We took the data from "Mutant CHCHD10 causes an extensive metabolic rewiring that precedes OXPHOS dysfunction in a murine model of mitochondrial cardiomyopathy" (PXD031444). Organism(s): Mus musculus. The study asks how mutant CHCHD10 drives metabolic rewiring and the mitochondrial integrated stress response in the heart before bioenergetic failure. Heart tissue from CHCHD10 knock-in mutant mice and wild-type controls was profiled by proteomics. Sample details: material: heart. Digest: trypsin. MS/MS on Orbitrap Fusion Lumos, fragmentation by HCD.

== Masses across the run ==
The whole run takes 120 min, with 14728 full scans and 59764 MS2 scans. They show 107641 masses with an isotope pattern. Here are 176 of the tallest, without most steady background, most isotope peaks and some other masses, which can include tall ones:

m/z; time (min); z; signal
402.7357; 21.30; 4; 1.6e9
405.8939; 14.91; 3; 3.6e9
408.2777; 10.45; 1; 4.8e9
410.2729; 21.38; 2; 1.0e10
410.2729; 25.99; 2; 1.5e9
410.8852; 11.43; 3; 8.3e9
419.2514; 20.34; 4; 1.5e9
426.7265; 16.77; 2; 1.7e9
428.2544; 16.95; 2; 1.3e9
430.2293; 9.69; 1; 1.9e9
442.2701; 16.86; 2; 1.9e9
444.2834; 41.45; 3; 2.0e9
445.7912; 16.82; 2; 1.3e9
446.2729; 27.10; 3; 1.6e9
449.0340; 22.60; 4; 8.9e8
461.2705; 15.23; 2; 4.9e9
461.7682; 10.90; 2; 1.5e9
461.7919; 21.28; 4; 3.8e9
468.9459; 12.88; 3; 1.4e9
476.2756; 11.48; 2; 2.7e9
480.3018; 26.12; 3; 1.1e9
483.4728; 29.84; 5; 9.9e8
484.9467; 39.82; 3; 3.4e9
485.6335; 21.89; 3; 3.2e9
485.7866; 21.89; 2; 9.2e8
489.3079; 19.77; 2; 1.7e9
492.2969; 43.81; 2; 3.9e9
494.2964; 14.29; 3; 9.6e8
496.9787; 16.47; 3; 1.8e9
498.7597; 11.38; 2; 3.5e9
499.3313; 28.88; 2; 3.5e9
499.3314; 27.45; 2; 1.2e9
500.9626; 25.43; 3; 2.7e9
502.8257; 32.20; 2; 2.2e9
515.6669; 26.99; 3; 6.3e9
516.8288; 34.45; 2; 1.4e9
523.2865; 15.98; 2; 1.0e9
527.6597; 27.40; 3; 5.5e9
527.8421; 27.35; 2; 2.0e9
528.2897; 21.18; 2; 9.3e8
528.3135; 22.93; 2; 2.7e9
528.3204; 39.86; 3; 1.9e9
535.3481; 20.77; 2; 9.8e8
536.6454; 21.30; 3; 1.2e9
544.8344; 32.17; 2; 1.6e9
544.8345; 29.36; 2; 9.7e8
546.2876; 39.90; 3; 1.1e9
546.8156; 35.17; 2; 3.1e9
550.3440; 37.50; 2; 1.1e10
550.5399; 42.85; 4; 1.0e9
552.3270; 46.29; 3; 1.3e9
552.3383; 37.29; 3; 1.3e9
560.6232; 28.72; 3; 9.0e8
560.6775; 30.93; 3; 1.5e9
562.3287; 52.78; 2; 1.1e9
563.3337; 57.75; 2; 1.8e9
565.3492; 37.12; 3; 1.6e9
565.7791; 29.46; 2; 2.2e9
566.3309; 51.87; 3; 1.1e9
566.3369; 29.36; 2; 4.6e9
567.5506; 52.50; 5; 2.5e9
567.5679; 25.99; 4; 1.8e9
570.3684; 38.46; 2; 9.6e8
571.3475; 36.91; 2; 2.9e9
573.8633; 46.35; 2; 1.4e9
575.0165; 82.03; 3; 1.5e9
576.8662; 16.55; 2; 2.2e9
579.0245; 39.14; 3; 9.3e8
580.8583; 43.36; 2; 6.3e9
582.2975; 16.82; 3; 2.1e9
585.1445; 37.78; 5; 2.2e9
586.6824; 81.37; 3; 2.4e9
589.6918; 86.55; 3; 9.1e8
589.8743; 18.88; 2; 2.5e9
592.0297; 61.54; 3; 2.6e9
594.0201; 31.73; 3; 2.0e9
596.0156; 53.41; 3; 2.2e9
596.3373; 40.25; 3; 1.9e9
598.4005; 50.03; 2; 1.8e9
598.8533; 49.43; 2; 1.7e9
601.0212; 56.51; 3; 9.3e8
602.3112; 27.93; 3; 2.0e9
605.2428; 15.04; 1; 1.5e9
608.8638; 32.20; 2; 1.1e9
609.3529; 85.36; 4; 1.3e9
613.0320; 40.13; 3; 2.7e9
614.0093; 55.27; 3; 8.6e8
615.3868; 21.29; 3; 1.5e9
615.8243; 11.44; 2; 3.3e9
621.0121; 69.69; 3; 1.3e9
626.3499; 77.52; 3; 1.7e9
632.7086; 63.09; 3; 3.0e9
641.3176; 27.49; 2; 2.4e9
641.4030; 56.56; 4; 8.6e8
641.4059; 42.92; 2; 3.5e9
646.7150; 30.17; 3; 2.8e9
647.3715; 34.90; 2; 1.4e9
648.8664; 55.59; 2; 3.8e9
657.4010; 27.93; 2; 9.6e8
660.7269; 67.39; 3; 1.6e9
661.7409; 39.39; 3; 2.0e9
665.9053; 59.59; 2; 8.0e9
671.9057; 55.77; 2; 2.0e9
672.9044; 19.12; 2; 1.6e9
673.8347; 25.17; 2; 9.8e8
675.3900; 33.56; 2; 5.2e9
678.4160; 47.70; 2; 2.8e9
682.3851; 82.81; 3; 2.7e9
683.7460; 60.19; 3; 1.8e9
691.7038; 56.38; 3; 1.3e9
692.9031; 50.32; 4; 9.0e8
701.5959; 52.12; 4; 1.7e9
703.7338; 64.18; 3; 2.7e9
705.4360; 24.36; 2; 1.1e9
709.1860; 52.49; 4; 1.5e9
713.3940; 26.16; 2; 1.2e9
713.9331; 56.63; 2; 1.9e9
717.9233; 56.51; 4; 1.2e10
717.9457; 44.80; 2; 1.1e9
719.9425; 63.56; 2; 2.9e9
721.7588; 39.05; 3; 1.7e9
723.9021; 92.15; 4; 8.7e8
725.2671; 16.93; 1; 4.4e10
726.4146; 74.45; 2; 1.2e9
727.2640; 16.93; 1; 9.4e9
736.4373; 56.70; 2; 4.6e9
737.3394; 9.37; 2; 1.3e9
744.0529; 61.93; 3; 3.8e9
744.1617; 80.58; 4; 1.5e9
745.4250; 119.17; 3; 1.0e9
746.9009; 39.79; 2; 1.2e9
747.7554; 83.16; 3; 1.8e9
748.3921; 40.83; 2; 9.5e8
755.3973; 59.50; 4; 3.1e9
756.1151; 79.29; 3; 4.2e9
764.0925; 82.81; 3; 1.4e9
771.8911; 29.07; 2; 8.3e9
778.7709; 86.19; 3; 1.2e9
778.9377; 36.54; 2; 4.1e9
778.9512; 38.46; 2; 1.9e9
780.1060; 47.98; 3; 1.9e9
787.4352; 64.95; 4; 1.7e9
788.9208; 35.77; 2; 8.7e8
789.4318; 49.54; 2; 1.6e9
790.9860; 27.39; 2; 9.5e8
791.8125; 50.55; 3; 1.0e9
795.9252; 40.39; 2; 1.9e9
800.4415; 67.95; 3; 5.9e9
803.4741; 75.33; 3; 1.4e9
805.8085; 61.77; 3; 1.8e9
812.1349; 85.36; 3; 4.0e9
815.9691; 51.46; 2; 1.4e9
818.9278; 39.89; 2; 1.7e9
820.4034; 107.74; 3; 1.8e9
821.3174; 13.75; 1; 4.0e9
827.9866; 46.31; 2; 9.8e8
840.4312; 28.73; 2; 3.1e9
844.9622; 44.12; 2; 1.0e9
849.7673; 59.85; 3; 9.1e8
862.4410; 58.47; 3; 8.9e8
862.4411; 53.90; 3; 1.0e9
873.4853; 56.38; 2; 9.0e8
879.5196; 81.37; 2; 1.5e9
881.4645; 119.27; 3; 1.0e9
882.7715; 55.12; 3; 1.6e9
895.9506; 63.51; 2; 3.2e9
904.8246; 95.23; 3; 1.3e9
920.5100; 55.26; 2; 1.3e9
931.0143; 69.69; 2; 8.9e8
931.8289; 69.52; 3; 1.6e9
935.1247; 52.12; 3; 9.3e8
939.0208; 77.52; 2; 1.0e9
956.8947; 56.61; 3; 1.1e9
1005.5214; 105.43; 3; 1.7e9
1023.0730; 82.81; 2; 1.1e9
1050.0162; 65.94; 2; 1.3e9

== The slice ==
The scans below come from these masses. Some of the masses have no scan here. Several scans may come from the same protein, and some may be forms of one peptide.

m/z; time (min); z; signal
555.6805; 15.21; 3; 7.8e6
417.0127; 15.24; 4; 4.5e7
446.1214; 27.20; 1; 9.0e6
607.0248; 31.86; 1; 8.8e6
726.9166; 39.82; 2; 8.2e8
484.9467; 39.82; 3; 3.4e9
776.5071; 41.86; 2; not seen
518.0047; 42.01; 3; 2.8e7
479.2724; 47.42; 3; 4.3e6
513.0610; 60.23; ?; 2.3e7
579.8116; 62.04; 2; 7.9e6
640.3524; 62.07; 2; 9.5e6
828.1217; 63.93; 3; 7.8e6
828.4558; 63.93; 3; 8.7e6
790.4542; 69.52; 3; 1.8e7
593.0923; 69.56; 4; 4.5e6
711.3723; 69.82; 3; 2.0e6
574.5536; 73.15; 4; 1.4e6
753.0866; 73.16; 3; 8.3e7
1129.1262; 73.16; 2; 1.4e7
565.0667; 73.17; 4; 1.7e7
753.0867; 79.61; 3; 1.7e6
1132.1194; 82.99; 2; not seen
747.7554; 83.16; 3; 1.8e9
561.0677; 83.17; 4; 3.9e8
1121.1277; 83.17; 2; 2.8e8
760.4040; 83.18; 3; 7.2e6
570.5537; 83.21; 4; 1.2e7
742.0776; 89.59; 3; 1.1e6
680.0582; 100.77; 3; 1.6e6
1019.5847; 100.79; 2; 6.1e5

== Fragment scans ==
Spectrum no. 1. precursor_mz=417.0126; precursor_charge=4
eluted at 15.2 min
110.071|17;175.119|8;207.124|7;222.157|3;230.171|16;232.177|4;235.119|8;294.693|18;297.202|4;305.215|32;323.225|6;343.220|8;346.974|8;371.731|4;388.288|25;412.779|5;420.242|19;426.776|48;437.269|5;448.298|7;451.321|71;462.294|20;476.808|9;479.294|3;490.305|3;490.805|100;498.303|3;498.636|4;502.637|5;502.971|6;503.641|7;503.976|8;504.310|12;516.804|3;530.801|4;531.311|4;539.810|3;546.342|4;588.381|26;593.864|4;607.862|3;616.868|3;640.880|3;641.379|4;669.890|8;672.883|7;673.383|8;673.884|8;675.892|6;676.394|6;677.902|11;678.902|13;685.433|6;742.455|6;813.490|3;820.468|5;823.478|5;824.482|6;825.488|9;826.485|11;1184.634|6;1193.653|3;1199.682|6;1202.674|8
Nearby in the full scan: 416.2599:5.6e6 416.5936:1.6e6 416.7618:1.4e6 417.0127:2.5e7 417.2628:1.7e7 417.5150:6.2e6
Top hit: (tmtpro)-DK(tmtpro)AGPHK(tmtpro) - firm
Fragment annotation:
* 110.071 = imm H
* 207.124 = int PH-CO
* 235.119 = int PH
* 294.693 = y2++
* 305.215 = whole tag
* 343.220 = y3++
* 371.731 = y4++
* 420.242 = b1
* 426.776 = b2++
* 451.321 = y1
* 462.294 = b3++
* 490.805 = b4++
* 588.381 = y2
* 607.862 = b6++
* 685.433 = y3
* 742.455 = y4
* 813.490 = y5

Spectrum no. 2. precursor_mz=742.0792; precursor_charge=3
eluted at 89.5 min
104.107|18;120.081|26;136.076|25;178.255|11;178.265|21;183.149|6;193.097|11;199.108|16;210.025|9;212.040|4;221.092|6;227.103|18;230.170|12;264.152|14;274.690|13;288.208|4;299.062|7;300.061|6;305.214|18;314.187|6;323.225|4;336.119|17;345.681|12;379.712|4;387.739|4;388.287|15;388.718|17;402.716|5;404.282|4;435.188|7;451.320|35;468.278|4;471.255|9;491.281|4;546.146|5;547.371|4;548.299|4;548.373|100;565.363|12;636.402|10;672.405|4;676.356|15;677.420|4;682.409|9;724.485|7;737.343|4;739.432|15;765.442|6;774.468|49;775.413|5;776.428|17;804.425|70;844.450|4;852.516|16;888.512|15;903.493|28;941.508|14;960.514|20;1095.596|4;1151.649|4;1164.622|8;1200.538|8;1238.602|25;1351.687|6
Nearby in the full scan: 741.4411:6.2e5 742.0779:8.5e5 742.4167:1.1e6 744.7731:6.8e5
Top hit: (tmtpro)-GMN(-nh3)TLVGYDLVPEPK(tmtpro) - fair
Fragment annotation:
* 136.076 = imm Y
* 193.097 = int GY-CO
* 199.108 = int PE-CO
* 221.092 = int GY
* 227.103 = int PE
* 274.690 = y2++
* 305.214 = whole tag
* 336.119 = int GYD
* 387.739 = y4++
* 435.188 = int VGYD
* 451.320 = y1
* 548.373 = y2
* 677.420 = y3
* 774.468 = y4
* 776.428 = a5
* 804.425 = b5
* 903.493 = b6
* 960.514 = b7
* 1238.602 = b9
* 1351.687 = b10

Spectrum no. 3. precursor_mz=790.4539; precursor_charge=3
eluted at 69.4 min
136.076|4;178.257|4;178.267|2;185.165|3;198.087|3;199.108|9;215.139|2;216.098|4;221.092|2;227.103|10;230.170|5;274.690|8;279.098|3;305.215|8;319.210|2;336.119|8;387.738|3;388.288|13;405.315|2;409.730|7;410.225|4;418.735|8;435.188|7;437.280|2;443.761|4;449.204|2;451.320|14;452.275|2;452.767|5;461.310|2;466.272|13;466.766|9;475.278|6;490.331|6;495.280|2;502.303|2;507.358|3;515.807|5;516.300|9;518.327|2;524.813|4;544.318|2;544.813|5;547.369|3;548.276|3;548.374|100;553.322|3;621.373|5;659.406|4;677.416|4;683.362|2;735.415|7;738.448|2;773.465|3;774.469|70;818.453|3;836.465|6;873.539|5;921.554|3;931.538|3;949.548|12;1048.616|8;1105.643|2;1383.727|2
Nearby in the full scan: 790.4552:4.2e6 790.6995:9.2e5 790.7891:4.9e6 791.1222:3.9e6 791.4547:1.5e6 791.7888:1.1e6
Top hit: K(tmtpro)GMNTLVGYDLVPEPK(tmtpro) - good
Fragment annotation:
* 136.076 = imm Y
* 198.087 = int NT-H2O
* 199.108 = int PE-CO
* 215.139 = int TL
* 216.098 = int NT
* 221.092 = int GY
* 227.103 = int PE
* 274.690 = y2++
* 279.098 = int YD
* 305.215 = whole tag
* 336.119 = int GYD
* 387.738 = y4++
* 405.315 = a1
* 409.730 = b5-H2O++
* 410.225 = b5-NH3++
* 418.735 = b5++
* 435.188 = int VGYD
* 449.204 = int GYDL
* 451.320 = y1
* 466.272 = b6-H2O++
* 466.766 = b6-NH3++
* 475.278 = b6++
* 490.331 = b2
* 515.807 = b7-H2O++
* 516.300 = b7-NH3++
* 524.813 = b7++
* 544.318 = b8-H2O++
* 544.813 = b8-NH3++
* 548.374 = y2
* 553.322 = b8++
* 621.373 = b3
* 659.406 = y3-H2O
* 677.416 = y3
* 683.362 = b10-H2O++
* 735.415 = b4
* 774.469 = y4
* 818.453 = b5-H2O
* 836.465 = b5
* 873.539 = y5
* 921.554 = a6
* 931.538 = b6-H2O
* 949.548 = b6
* 1048.616 = b7
* 1105.643 = b8
* 1383.727 = b10

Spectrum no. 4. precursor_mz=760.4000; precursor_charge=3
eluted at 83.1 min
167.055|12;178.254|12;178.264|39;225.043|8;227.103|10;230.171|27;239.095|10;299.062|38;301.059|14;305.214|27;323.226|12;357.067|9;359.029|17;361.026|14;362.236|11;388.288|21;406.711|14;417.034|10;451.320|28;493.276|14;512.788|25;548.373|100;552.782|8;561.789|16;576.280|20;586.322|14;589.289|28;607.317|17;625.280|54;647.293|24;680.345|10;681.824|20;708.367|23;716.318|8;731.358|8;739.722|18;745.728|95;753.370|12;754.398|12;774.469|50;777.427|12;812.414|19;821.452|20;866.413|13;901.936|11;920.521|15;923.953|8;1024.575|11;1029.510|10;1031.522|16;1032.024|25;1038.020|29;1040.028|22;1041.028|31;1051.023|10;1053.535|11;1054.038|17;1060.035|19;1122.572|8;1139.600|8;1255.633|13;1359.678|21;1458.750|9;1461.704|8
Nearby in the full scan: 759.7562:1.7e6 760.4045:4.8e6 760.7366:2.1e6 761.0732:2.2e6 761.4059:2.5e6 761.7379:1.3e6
Top hit: (tmtpro)-GMNTLVGYDLVPEPK(tmtpro) plus a calcium ion in place of two protons (+37.947 Da), site not determined - good
Fragment annotation:
* 305.214 = whole tag
* 362.236 = b1
* 406.711 = y4++
* 451.320 = y1
* 493.276 = b2
* 512.788 = y6++
* 548.373 = y2
* 561.789 = y7-NH3++
* 607.317 = b3
* 680.345 = y9++
* 708.367 = b4
* 754.398 = prec-H2O+++
* 812.414 = y4
* 821.452 = b5
* 920.521 = b6
* 1024.575 = y6
* 1139.600 = y7
* 1255.633 = b9
* 1359.678 = y9
* 1458.750 = y10

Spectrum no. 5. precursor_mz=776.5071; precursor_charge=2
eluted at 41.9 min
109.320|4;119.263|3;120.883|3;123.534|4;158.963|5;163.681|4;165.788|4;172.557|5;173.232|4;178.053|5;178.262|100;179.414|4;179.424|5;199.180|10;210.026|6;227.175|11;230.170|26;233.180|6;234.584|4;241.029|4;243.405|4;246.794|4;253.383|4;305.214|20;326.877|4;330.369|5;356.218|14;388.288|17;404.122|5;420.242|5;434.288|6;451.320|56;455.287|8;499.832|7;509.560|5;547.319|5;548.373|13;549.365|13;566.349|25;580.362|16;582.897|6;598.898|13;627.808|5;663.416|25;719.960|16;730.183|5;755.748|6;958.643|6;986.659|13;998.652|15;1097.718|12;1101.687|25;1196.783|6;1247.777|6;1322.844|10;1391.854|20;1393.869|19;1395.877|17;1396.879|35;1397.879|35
Top hit: ILEVVK(tmtpro)DK(tmtpro) - firm
Fragment annotation:
* 199.180 = a2
* 227.175 = b2
* 305.214 = whole tag
* 356.218 = b3
* 451.320 = y1
* 455.287 = b4
* 549.365 = y4++
* 566.349 = y2
* 598.898 = y5++
* 663.416 = y6++
* 719.960 = y7++
* 986.659 = b6
* 998.652 = y3
* 1097.718 = y4
* 1101.687 = b7
* 1196.783 = y5

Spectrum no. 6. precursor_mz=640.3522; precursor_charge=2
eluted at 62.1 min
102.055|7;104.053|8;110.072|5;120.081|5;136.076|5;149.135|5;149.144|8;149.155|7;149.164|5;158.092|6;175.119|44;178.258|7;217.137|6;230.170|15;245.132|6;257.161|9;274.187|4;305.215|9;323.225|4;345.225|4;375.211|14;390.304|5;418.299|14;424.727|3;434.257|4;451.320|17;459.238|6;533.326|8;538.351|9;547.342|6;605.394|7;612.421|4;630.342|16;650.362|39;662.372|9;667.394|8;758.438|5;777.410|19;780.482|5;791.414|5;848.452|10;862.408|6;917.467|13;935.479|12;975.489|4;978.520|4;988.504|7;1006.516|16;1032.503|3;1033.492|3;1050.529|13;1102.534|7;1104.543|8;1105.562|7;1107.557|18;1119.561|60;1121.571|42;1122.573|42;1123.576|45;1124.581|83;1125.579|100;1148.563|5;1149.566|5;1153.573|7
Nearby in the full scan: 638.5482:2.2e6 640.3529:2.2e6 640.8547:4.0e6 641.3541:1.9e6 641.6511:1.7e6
Top hit: (tmtpro)-LN(-nh3)DFASAVR - fair
Fragment annotation:
* 120.081 = imm F
* 158.092 = y1-NH3
* 175.119 = y1
* 257.161 = y2-NH3
* 274.187 = y2
* 305.215 = whole tag
* 345.225 = y3
* 390.304 = a1
* 418.299 = b1
* 630.342 = b3
* 650.362 = y6
* 777.410 = b4
* 848.452 = b5
* 862.408 = y8
* 917.467 = b6-H2O
* 935.479 = b6
* 978.520 = a7
* 988.504 = b7-H2O
* 1006.516 = b7

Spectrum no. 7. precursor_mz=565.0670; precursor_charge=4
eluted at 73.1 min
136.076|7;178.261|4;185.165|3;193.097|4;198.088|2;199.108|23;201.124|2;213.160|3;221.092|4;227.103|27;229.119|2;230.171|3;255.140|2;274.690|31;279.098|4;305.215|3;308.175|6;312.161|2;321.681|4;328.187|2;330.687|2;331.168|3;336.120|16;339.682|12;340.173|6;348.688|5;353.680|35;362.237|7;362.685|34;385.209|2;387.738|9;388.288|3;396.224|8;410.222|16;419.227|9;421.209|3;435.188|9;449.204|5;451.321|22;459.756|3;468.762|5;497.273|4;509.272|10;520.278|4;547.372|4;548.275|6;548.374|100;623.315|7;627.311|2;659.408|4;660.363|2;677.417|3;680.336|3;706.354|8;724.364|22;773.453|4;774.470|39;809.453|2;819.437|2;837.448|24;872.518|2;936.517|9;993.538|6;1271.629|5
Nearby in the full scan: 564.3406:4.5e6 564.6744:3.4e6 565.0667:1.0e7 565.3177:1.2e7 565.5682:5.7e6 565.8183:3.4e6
Against scan 4, this peptide measures about 21.94 Da lighter. Shared peaks include scan 4's b1, y1 and y2.
Top hit: (tmtpro)-GM(ox)NTLVGYDLVPEPK(tmtpro) - firm
Fragment annotation:
* 136.076 = imm Y
* 185.165 = int LV-CO
* 193.097 = int GY-CO
* 199.108 = int PE-CO
* 201.124 = int DL-CO
* 213.160 = int LV
* 221.092 = int GY
* 227.103 = int PE
* 229.119 = int DL
* 274.690 = y2++
* 279.098 = int YD
* 305.215 = whole tag
* 328.187 = int DLV
* 336.120 = int GYD
* 362.237 = b1
* 387.738 = y4++
* 435.188 = int VGYD
* 449.204 = int GYDL
* 451.321 = y1
* 509.272 = b2
* 548.374 = y2
* 623.315 = b3
* 659.408 = y3-H2O
* 660.363 = b4-CH4SO
* 677.417 = y3
* 706.354 = b4-H2O
* 724.364 = b4
* 773.453 = b5-CH4SO
* 774.470 = y4
* 809.453 = y12-NH3++
* 819.437 = b5-H2O
* 837.448 = b5
* 872.518 = b6-CH4SO
* 936.517 = b6
* 993.538 = b7
* 1271.629 = b9

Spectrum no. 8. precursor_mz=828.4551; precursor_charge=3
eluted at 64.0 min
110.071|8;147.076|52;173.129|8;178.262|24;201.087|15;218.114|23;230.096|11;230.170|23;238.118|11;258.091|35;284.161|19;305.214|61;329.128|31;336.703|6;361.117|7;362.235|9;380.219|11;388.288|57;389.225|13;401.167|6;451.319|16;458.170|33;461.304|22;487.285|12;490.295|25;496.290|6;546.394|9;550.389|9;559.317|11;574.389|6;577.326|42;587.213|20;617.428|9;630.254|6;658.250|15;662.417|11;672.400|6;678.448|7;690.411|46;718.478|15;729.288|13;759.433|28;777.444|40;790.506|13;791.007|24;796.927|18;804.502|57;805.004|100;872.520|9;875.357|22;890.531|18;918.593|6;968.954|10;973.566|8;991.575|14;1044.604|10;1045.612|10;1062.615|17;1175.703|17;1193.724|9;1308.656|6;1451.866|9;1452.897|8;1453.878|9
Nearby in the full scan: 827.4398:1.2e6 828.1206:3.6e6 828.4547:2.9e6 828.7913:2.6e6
Top hit: (tmtpro)-GQSISITAIK(tmtpro)PC(cam)AEEAAQ at M+1 - firm
Fragment annotation:
* 147.076 = y1
* 201.087 = y2-NH3
* 218.114 = y2
* 305.214 = whole tag
* 329.128 = int PC(cam)A
* 361.117 = int C(cam)AE
* 362.235 = b1
* 401.167 = y4-NH3
* 458.170 = int PC(cam)AE
* 490.295 = b2
* 559.317 = b3-H2O
* 577.326 = b3
* 587.213 = int PC(cam)AEE
* 617.428 = int AIK(tmtpro)
* 658.250 = int PC(cam)AEEA
* 662.417 = a4
* 672.400 = b4-H2O
* 690.411 = b4
* 718.478 = int TAIK(tmtpro)
* 759.433 = b5-H2O
* 777.444 = b5
* 804.502 = b10++
* 805.004 = b10++ iso1
* 872.520 = b6-H2O
* 875.357 = y8
* 890.531 = b6
* 973.566 = b7-H2O
* 991.575 = b7
* 1044.604 = b8-H2O
* 1045.612 = b8-H2O iso1
* 1062.615 = b8
* 1175.703 = b9

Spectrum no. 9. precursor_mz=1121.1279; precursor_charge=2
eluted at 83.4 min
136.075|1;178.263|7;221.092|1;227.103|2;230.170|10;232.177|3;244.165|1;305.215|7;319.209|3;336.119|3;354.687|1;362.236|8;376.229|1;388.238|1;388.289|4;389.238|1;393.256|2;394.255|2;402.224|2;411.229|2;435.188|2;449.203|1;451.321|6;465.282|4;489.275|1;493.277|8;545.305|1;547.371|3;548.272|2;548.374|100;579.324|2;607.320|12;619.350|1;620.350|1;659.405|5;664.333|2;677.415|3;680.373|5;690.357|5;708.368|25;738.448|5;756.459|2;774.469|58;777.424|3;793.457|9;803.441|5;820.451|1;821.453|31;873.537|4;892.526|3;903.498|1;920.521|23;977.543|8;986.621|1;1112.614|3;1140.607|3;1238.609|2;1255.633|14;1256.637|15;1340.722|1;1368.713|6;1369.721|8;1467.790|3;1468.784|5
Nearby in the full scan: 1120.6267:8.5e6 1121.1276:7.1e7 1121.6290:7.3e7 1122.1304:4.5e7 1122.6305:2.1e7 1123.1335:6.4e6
Compared with scan 7, the neutral mass is about 16.00 Da lighter. Recurring here: scan 7's b1, y1, y2, y3 and y4. Shifted by that mass: that scan's b2 to 493.277, b3 to 607.320, b4 to 708.368, b5 to 821.453, b6 to 920.521.
Top hit: (tmtpro)-GMNTLVGYDLVPEPK(tmtpro) - firm
Fragment annotation:
* 136.075 = imm Y
* 221.092 = int GY
* 227.103 = int PE
* 305.215 = whole tag
* 336.119 = int GYD
* 362.236 = b1
* 435.188 = int VGYD
* 449.203 = int GYDL
* 451.321 = y1
* 465.282 = a2
* 493.277 = b2
* 548.374 = y2
* 579.324 = a3
* 607.320 = b3
* 659.405 = y3-H2O
* 677.415 = y3
* 680.373 = a4
* 690.357 = b4-H2O
* 708.368 = b4
* 756.459 = y4-H2O
* 774.469 = y4
* 793.457 = a5
* 803.441 = b5-H2O
* 821.453 = b5
* 873.537 = y5
* 892.526 = a6
* 903.498 = b6-NH3
* 920.521 = b6
* 977.543 = b7
* 986.621 = y6
* 1112.614 = prec-NH3++
* 1140.607 = b8
* 1238.609 = b9-NH3
* 1255.633 = b9
* 1256.637 = b9 iso1
* 1340.722 = a10
* 1368.713 = b10
* 1369.721 = b10 iso1
* 1467.790 = b11
* 1468.784 = b11 iso1

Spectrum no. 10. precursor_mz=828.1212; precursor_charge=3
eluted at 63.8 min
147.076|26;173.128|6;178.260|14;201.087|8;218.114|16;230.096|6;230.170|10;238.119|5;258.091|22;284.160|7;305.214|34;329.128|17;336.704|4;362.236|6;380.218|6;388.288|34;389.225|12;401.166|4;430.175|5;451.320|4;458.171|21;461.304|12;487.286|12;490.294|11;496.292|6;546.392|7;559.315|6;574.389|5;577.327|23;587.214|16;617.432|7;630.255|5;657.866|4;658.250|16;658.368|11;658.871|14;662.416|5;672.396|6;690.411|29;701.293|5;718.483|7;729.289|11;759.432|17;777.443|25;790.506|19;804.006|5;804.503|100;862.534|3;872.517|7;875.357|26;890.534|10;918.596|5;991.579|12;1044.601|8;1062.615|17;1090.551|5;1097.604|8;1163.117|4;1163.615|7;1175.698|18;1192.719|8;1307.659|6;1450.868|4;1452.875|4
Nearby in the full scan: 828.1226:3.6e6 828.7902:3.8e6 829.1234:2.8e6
Top hit: (tmtpro)-GQSISITAIK(tmtpro)PC(cam)AEEAAQ - firm
Fragment annotation:
* 147.076 = y1
* 201.087 = y2-NH3
* 218.114 = y2
* 230.096 = int PC(cam)-CO
* 258.091 = int PC(cam)
* 305.214 = whole tag
* 329.128 = int PC(cam)A
* 362.236 = b1
* 401.166 = y4-NH3
* 458.171 = int PC(cam)AE
* 490.294 = b2
* 546.392 = int IK(tmtpro)
* 559.315 = b3-H2O
* 577.327 = b3
* 587.214 = int PC(cam)AEE
* 617.432 = int AIK(tmtpro)
* 658.250 = int PC(cam)AEEA
* 662.416 = a4
* 672.396 = b4-H2O
* 690.411 = b4
* 718.483 = int TAIK(tmtpro)
* 759.432 = b5-H2O
* 777.443 = b5
* 804.503 = b10++
* 862.534 = a6
* 872.517 = b6-H2O
* 875.357 = y8
* 890.534 = b6
* 991.579 = b7
* 1044.601 = b8-H2O
* 1062.615 = b8
* 1097.604 = b15++
* 1175.698 = b9
* 1307.659 = y9

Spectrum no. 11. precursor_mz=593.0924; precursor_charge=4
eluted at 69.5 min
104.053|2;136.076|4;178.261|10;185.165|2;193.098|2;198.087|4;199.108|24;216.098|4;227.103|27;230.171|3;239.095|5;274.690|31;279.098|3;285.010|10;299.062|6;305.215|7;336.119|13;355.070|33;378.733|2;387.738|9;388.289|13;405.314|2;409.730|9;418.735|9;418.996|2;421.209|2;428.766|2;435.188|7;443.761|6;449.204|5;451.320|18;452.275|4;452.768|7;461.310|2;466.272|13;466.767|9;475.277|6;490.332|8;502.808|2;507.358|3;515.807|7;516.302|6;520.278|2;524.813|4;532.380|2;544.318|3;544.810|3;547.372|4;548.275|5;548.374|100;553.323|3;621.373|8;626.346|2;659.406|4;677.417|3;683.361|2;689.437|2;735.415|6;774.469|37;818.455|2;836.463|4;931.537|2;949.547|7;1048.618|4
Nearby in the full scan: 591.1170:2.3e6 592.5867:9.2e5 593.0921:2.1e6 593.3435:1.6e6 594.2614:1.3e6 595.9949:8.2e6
Same neutral mass as scan 3, at another charge and at about the same time. Shared peaks include scan 3's b7++, b8++, y1, y2, y2++, y3, y4 and y4++.
Top hit: K(tmtpro)GMNTLVGYDLVPEPK(tmtpro) - good; or (tmtpro)-KGMNTLVGYDLVPEPK(tmtpro) - speculative
The peaks do not settle the modification site.
Fragment annotation (first sequence):
* 104.053 = imm M
* 136.076 = imm Y
* 198.087 = int NT-H2O
* 199.108 = int PE-CO
* 216.098 = int NT
* 227.103 = int PE
* 274.690 = y2++
* 279.098 = int YD
* 305.215 = whole tag
* 336.119 = int GYD
* 378.733 = y4-H2O++
* 387.738 = y4++
* 405.314 = a1
* 409.730 = b5-H2O++
* 418.735 = b5++
* 435.188 = int VGYD
* 449.204 = int GYDL
* 451.320 = y1
* 466.272 = b6-H2O++
* 466.767 = b6-NH3++
* 475.277 = b6++
* 490.332 = b2
* 515.807 = b7-H2O++
* 516.302 = b7-NH3++
* 524.813 = b7++
* 544.318 = b8-H2O++
* 544.810 = b8-NH3++
* 548.374 = y2
* 553.323 = b8++
* 621.373 = b3
* 626.346 = b9-NH3++
* 659.406 = y3-H2O
* 677.417 = y3
* 683.361 = b10-H2O++
* 735.415 = b4
* 774.469 = y4
* 818.455 = b5-H2O
* 836.463 = b5
* 931.537 = b6-H2O
* 949.547 = b6
* 1048.618 = b7

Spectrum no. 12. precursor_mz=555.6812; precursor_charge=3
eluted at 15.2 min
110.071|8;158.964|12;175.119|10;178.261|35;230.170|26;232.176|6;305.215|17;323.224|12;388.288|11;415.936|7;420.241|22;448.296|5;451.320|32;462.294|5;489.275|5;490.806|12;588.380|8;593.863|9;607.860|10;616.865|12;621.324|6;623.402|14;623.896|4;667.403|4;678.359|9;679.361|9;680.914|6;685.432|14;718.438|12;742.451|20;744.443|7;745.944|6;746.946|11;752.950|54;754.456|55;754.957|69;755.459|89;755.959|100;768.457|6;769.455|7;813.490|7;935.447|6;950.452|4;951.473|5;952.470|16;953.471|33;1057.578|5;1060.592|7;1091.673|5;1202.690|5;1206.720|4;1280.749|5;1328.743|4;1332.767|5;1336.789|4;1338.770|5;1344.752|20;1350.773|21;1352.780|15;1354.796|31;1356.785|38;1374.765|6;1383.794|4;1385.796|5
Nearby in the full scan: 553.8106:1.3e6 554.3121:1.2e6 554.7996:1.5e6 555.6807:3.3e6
The same neutral mass as scan 1, in a different charge state and at about the same time. Shared peaks include scan 1's b3++, b4++, b6++, y1, y2, y3, y4 and y5.
Top hit: (tmtpro)-DK(tmtpro)AGPHK(tmtpro) - good
Fragment annotation:
* 110.071 = imm H
* 305.215 = whole tag
* 415.936 = y6+++
* 420.241 = b1
* 451.320 = y1
* 462.294 = b3++
* 490.806 = b4++
* 588.380 = y2
* 607.860 = b6++
* 623.402 = y6++
* 685.432 = y3
* 742.451 = y4
* 813.490 = y5

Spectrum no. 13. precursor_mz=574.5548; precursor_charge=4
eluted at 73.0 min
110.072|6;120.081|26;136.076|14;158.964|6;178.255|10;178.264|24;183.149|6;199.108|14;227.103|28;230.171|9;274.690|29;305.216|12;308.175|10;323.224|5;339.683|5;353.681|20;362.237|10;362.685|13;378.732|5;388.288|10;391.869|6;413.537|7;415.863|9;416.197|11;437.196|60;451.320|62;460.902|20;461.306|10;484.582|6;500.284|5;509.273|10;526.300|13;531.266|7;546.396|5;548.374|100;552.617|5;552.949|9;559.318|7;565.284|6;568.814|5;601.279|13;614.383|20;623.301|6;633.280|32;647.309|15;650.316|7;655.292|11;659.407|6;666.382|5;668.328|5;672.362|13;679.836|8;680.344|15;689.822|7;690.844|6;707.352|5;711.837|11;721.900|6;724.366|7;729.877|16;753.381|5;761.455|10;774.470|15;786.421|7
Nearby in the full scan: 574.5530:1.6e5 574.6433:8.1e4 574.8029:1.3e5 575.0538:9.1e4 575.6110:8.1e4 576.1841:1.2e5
Compared with scan 7, the neutral mass is about 37.95 Da heavier. Recurring here: scan 7's b1, b2, b4, y1, y2, y2++ and y4.
Top hit: (tmtpro)-GM(ox)NTLVGYDLVPEPK(tmtpro) and a potassium ion in place of a proton (+37.956 Da), position not fixed by the fragments - good
Fragment annotation:
* 136.076 = imm Y
* 274.690 = y2++
* 305.216 = whole tag
* 362.237 = b1
* 378.732 = y4-H2O++
* 451.320 = y1
* 509.273 = b2
* 548.374 = y2
* 559.318 = b3-CH4SO
* 659.407 = y3-H2O
* 680.344 = y9++
* 724.366 = b4
* 729.877 = y10++
* 774.470 = y4
* 786.421 = y11++

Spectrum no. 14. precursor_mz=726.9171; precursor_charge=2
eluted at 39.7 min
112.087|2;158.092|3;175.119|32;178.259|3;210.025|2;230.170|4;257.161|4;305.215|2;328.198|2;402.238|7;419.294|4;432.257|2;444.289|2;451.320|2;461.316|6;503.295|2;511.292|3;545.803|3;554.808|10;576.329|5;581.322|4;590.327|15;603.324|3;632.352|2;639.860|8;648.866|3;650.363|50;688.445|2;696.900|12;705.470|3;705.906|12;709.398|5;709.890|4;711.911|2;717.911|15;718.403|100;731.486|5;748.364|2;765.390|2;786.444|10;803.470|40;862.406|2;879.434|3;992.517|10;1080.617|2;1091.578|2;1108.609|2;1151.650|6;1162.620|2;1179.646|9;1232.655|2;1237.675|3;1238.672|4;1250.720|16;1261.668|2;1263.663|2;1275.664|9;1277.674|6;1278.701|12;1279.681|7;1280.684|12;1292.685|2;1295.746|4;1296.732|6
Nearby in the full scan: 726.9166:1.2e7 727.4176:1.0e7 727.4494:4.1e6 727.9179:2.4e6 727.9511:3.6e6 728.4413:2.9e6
Top hit: (tmtpro)-RLNDFASAVR - firm
Fragment annotation:
* 112.087 = imm R-NH3
* 158.092 = y1-NH3
* 175.119 = y1
* 257.161 = y2-NH3
* 305.215 = whole tag
* 328.198 = y3-NH3
* 432.257 = y4
* 461.316 = b1
* 503.295 = y5
* 511.292 = b6++
* 545.803 = b7-H2O++
* 554.808 = b7++
* 581.322 = b8-H2O++
* 590.327 = b8++
* 632.352 = y6-H2O
* 639.860 = b9++
* 650.363 = y6
* 688.445 = b3
* 717.911 = prec-H2O++
* 718.403 = prec-NH3++
* 748.364 = y7-NH3
* 765.390 = y7
* 786.444 = b4-NH3
* 803.470 = b4
* 862.406 = y8-NH3
* 879.434 = y8
* 992.517 = y9
* 1080.617 = a7
* 1091.578 = b7-NH3
* 1108.609 = b7
* 1151.650 = a8
* 1162.620 = b8-NH3
* 1179.646 = b8

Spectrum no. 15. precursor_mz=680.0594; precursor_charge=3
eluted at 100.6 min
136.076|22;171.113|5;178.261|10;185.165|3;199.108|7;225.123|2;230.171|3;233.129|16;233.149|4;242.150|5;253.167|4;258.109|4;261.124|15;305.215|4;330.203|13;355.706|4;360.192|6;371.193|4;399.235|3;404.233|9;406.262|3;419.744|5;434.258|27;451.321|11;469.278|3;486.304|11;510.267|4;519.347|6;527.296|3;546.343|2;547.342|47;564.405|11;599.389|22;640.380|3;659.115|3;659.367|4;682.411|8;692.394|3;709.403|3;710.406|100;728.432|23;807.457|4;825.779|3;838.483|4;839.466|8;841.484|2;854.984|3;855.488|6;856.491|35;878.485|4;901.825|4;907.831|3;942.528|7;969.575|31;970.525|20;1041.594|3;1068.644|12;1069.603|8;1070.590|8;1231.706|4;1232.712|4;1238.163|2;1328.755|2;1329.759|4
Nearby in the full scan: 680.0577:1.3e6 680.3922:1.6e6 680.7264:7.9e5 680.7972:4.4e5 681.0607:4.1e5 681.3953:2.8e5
Top hit: (tmtpro)-EIYPYVIQELRPTL - firm
Fragment annotation:
* 136.076 = imm Y
* 171.113 = int PT-CO
* 199.108 = int PT
* 233.129 = int YP-CO
* 233.149 = y2
* 242.150 = int IQ
* 258.109 = int QE
* 261.124 = int YP
* 305.215 = whole tag
* 330.203 = y3
* 360.192 = int PYV
* 371.193 = int IQE
* 399.235 = int ELR
* 406.262 = a1
* 419.744 = y7-H2O++
* 434.258 = b1
* 469.278 = y4-NH3
* 486.304 = y4
* 519.347 = a2
* 527.296 = int QELR
* 547.342 = b2
* 599.389 = y5
* 682.411 = a3
* 692.394 = b3-H2O
* 710.406 = b3
* 728.432 = y6
* 807.457 = b4
* 838.483 = y7-H2O
* 839.466 = y7-NH3
* 854.984 = b11++
* 855.488 = b11++ iso1
* 856.491 = y7
* 942.528 = a5
* 969.575 = y8
* 970.525 = b5
* 1068.644 = y9
* 1231.706 = y10
* 1232.712 = y10 iso1
* 1328.755 = y11
* 1329.759 = y11 iso1

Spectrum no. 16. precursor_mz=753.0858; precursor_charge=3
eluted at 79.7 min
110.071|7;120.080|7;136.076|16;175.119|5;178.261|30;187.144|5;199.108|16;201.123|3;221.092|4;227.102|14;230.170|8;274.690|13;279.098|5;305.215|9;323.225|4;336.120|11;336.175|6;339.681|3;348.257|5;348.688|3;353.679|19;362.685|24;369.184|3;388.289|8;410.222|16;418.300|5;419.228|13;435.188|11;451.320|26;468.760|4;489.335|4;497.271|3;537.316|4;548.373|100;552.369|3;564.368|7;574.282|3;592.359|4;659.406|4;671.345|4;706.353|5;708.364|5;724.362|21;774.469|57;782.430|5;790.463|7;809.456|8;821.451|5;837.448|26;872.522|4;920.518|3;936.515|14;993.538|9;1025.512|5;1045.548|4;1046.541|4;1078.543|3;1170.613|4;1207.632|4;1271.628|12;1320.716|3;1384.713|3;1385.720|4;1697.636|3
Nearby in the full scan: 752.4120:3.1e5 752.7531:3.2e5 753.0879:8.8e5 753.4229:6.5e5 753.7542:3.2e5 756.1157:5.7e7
Same neutral mass as scan 7, in a different charge state, but 7 min later. The peaks in common include scan 7's b5, b6, b7, b9, y1, y2, y2++ and y4.
Top hit: (tmtpro)-GM(ox)NTLVGYDLVPEPK(tmtpro) - firm
Fragment annotation:
* 136.076 = imm Y
* 199.108 = int PE-CO
* 221.092 = int GY
* 227.102 = int PE
* 274.690 = y2++
* 279.098 = int YD
* 305.215 = whole tag
* 336.120 = int GYD
* 435.188 = int VGYD
* 451.320 = y1
* 548.373 = y2
* 659.406 = y3-H2O
* 706.353 = b4-H2O
* 724.362 = b4
* 774.469 = y4
* 809.456 = y12-NH3++
* 837.448 = b5
* 872.522 = b6-CH4SO
* 936.515 = b6
* 993.538 = b7
* 1207.632 = b9-CH4SO
* 1271.628 = b9
* 1320.716 = b10-CH4SO
* 1384.713 = b10
* 1385.720 = b10 iso1

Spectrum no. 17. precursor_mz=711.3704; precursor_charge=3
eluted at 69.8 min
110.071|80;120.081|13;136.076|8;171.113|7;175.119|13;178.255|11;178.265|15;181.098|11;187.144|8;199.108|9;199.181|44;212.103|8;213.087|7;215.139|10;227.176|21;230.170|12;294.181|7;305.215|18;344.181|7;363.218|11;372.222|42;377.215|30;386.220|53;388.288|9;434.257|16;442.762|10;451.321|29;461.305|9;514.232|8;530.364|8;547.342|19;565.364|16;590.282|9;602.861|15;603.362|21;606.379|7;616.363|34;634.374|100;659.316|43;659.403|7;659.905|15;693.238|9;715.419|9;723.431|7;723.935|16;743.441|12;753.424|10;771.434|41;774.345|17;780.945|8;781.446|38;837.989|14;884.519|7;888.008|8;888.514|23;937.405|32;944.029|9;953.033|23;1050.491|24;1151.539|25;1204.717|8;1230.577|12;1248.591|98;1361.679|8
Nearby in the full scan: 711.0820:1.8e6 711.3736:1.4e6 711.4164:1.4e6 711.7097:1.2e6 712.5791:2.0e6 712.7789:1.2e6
Top hit: (tmtpro)-ELSHLPTLYDYSAYR - firm
Fragment annotation:
* 110.071 = imm H
* 136.076 = imm Y
* 171.113 = int PT-CO
* 175.119 = y1
* 181.098 = int PT-H2O
* 187.144 = int TL-CO
* 199.108 = int PT
* 215.139 = int TL
* 305.215 = whole tag
* 377.215 = b4-H2O++
* 386.220 = b4++
* 434.257 = b1
* 442.762 = b5++
* 547.342 = b2
* 590.282 = int PTLYD
* 606.379 = a3
* 616.363 = b3-H2O
* 634.374 = b3
* 659.316 = y5
* 743.441 = a4
* 753.424 = b4-H2O
* 771.434 = b4
* 774.345 = y6
* 884.519 = b5
* 937.405 = y7
* 1050.491 = y8
* 1151.539 = y9
* 1230.577 = y10-H2O
* 1248.591 = y10
* 1361.679 = y11

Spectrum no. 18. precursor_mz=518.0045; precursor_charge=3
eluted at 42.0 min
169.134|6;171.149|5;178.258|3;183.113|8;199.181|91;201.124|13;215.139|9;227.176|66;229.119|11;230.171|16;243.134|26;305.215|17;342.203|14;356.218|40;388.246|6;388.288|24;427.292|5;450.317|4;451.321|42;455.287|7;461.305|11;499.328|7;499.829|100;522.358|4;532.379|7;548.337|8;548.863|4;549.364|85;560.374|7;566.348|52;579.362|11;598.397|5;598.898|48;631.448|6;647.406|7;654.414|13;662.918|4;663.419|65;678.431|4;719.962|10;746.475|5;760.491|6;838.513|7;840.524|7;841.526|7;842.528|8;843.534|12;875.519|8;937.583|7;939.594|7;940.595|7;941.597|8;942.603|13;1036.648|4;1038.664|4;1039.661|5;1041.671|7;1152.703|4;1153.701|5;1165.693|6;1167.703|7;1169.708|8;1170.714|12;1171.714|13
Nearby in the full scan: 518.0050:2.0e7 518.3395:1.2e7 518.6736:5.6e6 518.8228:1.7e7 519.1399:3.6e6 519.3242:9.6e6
The same neutral mass as scan 5, at another charge and at about the same time. The peaks in common include scan 5's b3, b4, y1, y2, y4++, y5++, y6++ and y7++.
Top hit: ILEVVK(tmtpro)DK(tmtpro) - firm
Fragment annotation:
* 199.181 = a2
* 201.124 = int EV-CO
* 215.139 = int LE-CO
* 227.176 = b2
* 229.119 = int EV
* 243.134 = int LE
* 305.215 = whole tag
* 342.203 = int LEV
* 356.218 = b3
* 427.292 = a4
* 451.321 = y1
* 455.287 = b4
* 499.829 = y3++
* 532.379 = int VK(tmtpro)
* 548.337 = y2-H2O
* 549.364 = y4++
* 566.348 = y2
* 598.898 = y5++
* 631.448 = int VVK(tmtpro)
* 647.406 = int VK(tmtpro)D
* 654.414 = y6-H2O++
* 663.419 = y6++
* 719.962 = y7++
* 746.475 = int VVK(tmtpro)D
* 760.491 = int EVVK(tmtpro)

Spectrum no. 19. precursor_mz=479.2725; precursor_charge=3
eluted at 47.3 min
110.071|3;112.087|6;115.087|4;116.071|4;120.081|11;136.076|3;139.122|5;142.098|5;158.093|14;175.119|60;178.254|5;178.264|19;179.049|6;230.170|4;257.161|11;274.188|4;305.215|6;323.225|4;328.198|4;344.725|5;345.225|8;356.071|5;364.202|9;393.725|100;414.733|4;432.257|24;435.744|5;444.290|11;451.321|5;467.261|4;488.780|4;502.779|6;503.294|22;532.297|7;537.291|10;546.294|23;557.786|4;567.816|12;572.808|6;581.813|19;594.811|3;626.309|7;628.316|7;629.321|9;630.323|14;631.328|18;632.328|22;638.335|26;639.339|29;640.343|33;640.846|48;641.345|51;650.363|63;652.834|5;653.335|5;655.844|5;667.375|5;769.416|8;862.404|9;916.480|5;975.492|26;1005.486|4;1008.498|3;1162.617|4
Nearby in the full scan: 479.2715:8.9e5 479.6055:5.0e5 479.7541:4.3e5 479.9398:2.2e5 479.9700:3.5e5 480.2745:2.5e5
Against scan 14, the neutral mass is about 17.02 Da lighter. Shared peaks include scan 14's y1, y4, y5 and y6. Shifted by that mass, divided by the ion's charge: that scan's b6++ to 502.779, b7++ to 546.294, b8 to 1162.617, b8++ to 581.813, y8 to 862.404.
Top hit: (tmtpro)-RLN(-nh3)DFASAVR - tentative
Fragment annotation:
* 112.087 = imm R-NH3
* 120.081 = imm F
* 158.093 = y1-NH3
* 175.119 = y1
* 257.161 = y2-NH3
* 274.188 = y2
* 305.215 = whole tag
* 328.198 = y3-NH3
* 345.225 = y3
* 393.725 = b4++
* 432.257 = y4
* 467.261 = b5++
* 502.779 = b6++
* 503.294 = y5
* 537.291 = b7-H2O++
* 546.294 = b7++
* 572.808 = b8-H2O++
* 581.813 = b8++
* 650.363 = y6
* 769.416 = b4-NH3
* 862.404 = y8
* 916.480 = b5-NH3
* 975.492 = y9
* 1162.617 = b8

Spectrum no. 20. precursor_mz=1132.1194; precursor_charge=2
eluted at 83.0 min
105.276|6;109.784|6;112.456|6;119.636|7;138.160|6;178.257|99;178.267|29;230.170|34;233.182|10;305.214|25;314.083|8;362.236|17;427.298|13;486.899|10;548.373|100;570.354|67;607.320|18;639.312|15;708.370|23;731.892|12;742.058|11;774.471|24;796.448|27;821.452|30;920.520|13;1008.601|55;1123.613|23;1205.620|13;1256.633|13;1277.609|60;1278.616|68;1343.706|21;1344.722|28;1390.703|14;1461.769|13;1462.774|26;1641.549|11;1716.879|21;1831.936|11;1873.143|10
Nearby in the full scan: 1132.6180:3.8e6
Against scan 9, this peptide measures about 21.98 Da heavier. The peaks in common include that scan's b1, b3, b4, b5, b6, y2 and y4. Moved by the same mass: that scan's b9 to 1277.609, b10 to 1390.703.
Top hit: (tmtpro)-GMNTLVGYDLVPEPK(tmtpro) plus a sodium ion in place of a proton (+21.982 Da), site not determined - good
Fragment annotation:
* 305.214 = whole tag
* 362.236 = b1
* 548.373 = y2
* 607.320 = b3
* 708.370 = b4
* 774.471 = y4
* 821.452 = b5
* 920.520 = b6
* 1123.613 = y7
* 1277.609 = b9
* 1278.616 = b9 iso1
* 1343.706 = y9
* 1390.703 = b10

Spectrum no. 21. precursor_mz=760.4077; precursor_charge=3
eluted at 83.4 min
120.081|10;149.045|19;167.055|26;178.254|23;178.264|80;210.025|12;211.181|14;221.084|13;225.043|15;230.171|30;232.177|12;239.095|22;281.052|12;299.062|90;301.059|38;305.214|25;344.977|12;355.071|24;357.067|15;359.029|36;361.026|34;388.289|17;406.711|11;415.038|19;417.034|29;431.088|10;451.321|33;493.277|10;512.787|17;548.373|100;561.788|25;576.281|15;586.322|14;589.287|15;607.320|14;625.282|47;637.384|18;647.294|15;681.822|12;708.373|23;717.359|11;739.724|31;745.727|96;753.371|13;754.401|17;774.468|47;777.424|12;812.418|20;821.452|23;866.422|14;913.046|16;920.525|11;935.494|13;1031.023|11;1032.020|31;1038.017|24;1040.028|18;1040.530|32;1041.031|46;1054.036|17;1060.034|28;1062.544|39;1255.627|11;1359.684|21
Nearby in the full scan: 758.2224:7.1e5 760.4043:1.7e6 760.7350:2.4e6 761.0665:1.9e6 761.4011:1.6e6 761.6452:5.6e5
Compared with scan 13, this peptide measures about 15.99 Da lighter. Shared peaks include that scan's y1 and y2. Moved by the same mass: scan 13's b2 to 493.277, b4 to 708.373.
Top hit: (tmtpro)-GMNTLVGYDLVPEPK(tmtpro) plus a potassium ion in place of a proton (+37.956 Da), site not determined - good
Fragment annotation:
* 305.214 = whole tag
* 406.711 = y4++
* 451.321 = y1
* 493.277 = b2
* 512.787 = y6++
* 548.373 = y2
* 561.788 = y7-NH3++
* 607.320 = b3
* 708.373 = b4
* 754.401 = prec-H2O+++
* 777.424 = y11-H2O++
* 812.418 = y4
* 821.452 = b5
* 920.525 = b6
* 1255.627 = b9
* 1359.684 = y9

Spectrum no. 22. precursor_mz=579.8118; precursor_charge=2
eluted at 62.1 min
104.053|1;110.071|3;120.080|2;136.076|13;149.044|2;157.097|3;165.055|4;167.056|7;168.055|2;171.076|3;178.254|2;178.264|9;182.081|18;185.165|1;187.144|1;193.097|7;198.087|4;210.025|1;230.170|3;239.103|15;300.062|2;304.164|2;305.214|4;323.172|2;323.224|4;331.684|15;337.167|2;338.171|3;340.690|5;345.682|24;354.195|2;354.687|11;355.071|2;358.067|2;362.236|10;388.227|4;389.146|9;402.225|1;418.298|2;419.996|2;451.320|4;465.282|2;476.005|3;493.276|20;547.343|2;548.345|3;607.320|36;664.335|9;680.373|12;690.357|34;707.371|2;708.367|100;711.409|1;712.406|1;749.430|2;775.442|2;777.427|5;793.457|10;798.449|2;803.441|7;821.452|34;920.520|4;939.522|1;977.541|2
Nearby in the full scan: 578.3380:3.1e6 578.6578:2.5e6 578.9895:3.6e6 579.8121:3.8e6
Against scan 9, the neutral mass is about 1082.63 Da lighter. Shared peaks include that scan's b1, b2, b3, b4, b5, b6 and b7.
Top hit: (tmtpro)-GMNTLVGY - firm
Fragment annotation:
* 104.053 = imm M
* 136.076 = imm Y
* 157.097 = int VG
* 182.081 = y1
* 239.103 = y2
* 305.214 = whole tag
* 338.171 = y3
* 362.236 = b1
* 465.282 = a2
* 493.276 = b2
* 607.320 = b3
* 680.373 = a4
* 690.357 = b4-H2O
* 708.367 = b4
* 793.457 = a5
* 803.441 = b5-H2O
* 821.452 = b5
* 920.520 = b6
* 977.541 = b7

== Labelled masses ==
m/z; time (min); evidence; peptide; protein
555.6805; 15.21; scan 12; (tmtpro)-DK(tmtpro)AGPHK(tmtpro); Cox5a
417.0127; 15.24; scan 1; (tmtpro)-DK(tmtpro)AGPHK(tmtpro); Cox5a
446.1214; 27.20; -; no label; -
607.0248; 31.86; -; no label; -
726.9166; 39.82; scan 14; (tmtpro)-RLNDFASAVR; Cox5a
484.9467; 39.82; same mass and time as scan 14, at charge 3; (tmtpro)-RLNDFASAVR; Cox5a
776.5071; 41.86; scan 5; ILEVVK(tmtpro)DK(tmtpro); Cox5a
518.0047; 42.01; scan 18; ILEVVK(tmtpro)DK(tmtpro); Cox5a
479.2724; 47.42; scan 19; (tmtpro)-RLN(-nh3)DFASAVR (uncertain); Cox5a, if the peptide is right
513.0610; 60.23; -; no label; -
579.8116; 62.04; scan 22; (tmtpro)-GMNTLVGY; Cox5a
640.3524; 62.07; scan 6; (tmtpro)-LN(-nh3)DFASAVR (uncertain); Cox5a, if the peptide is right
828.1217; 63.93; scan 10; (tmtpro)-GQSISITAIK(tmtpro)PC(cam)AEEAAQ; C7
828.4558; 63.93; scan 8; (tmtpro)-GQSISITAIK(tmtpro)PC(cam)AEEAAQ at M+1; C7
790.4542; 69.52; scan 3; K(tmtpro)GMNTLVGYDLVPEPK(tmtpro); Cox5a
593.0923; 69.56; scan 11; K(tmtpro)GMNTLVGYDLVPEPK(tmtpro) (site uncertain); Cox5a
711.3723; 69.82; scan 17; (tmtpro)-ELSHLPTLYDYSAYR; C7
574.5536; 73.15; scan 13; (tmtpro)-GM(ox)NTLVGYDLVPEPK(tmtpro) with a potassium ion in place of a proton (+37.956 Da); the site is not settled; Cox5a
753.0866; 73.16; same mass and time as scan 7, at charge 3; (tmtpro)-GM(ox)NTLVGYDLVPEPK(tmtpro); Cox5a
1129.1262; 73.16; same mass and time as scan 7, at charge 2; (tmtpro)-GM(ox)NTLVGYDLVPEPK(tmtpro); Cox5a
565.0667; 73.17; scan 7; (tmtpro)-GM(ox)NTLVGYDLVPEPK(tmtpro); Cox5a
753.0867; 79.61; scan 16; (tmtpro)-GM(ox)NTLVGYDLVPEPK(tmtpro); Cox5a
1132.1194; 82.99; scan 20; (tmtpro)-GMNTLVGYDLVPEPK(tmtpro) with a sodium ion in place of a proton (+21.982 Da) (unlocalised); Cox5a
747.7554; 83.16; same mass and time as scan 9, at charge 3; (tmtpro)-GMNTLVGYDLVPEPK(tmtpro); Cox5a
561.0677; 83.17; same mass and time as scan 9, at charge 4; (tmtpro)-GMNTLVGYDLVPEPK(tmtpro); Cox5a
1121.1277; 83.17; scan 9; (tmtpro)-GMNTLVGYDLVPEPK(tmtpro); Cox5a
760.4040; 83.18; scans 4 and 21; (tmtpro)-GMNTLVGYDLVPEPK(tmtpro) + a calcium ion in place of two protons (+37.947 Da) (site open); Cox5a
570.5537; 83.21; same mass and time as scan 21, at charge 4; (tmtpro)-GMNTLVGYDLVPEPK(tmtpro) and a potassium ion in place of a proton (+37.956 Da), position not fixed by the fragments; Cox5a
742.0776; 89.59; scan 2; (tmtpro)-GMN(-nh3)TLVGYDLVPEPK(tmtpro) (uncertain); Cox5a, if the peptide is right
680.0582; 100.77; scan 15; (tmtpro)-EIYPYVIQELRPTL; Cox5a
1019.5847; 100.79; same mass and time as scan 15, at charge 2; (tmtpro)-EIYPYVIQELRPTL; Cox5a

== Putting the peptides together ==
- Scans 1, 3, 4, 5, 7, 9, 11, 12, 13, 14, 15, 16, 18, 20, 21 and 22: 7 peptides of Cytochrome c oxidase subunit 5A, mitochondrial (Cox5a, P12787). These scans cover residues 68-83 and 94-130 of its 146 residues. Scans 2, 6 and 19 may belong here too.
- Scans 8, 10 and 17: 2 peptides of Complement component C7 (C7, D3YXF5). These scans cover residues 278-292 and 828-845 of its 845 residues.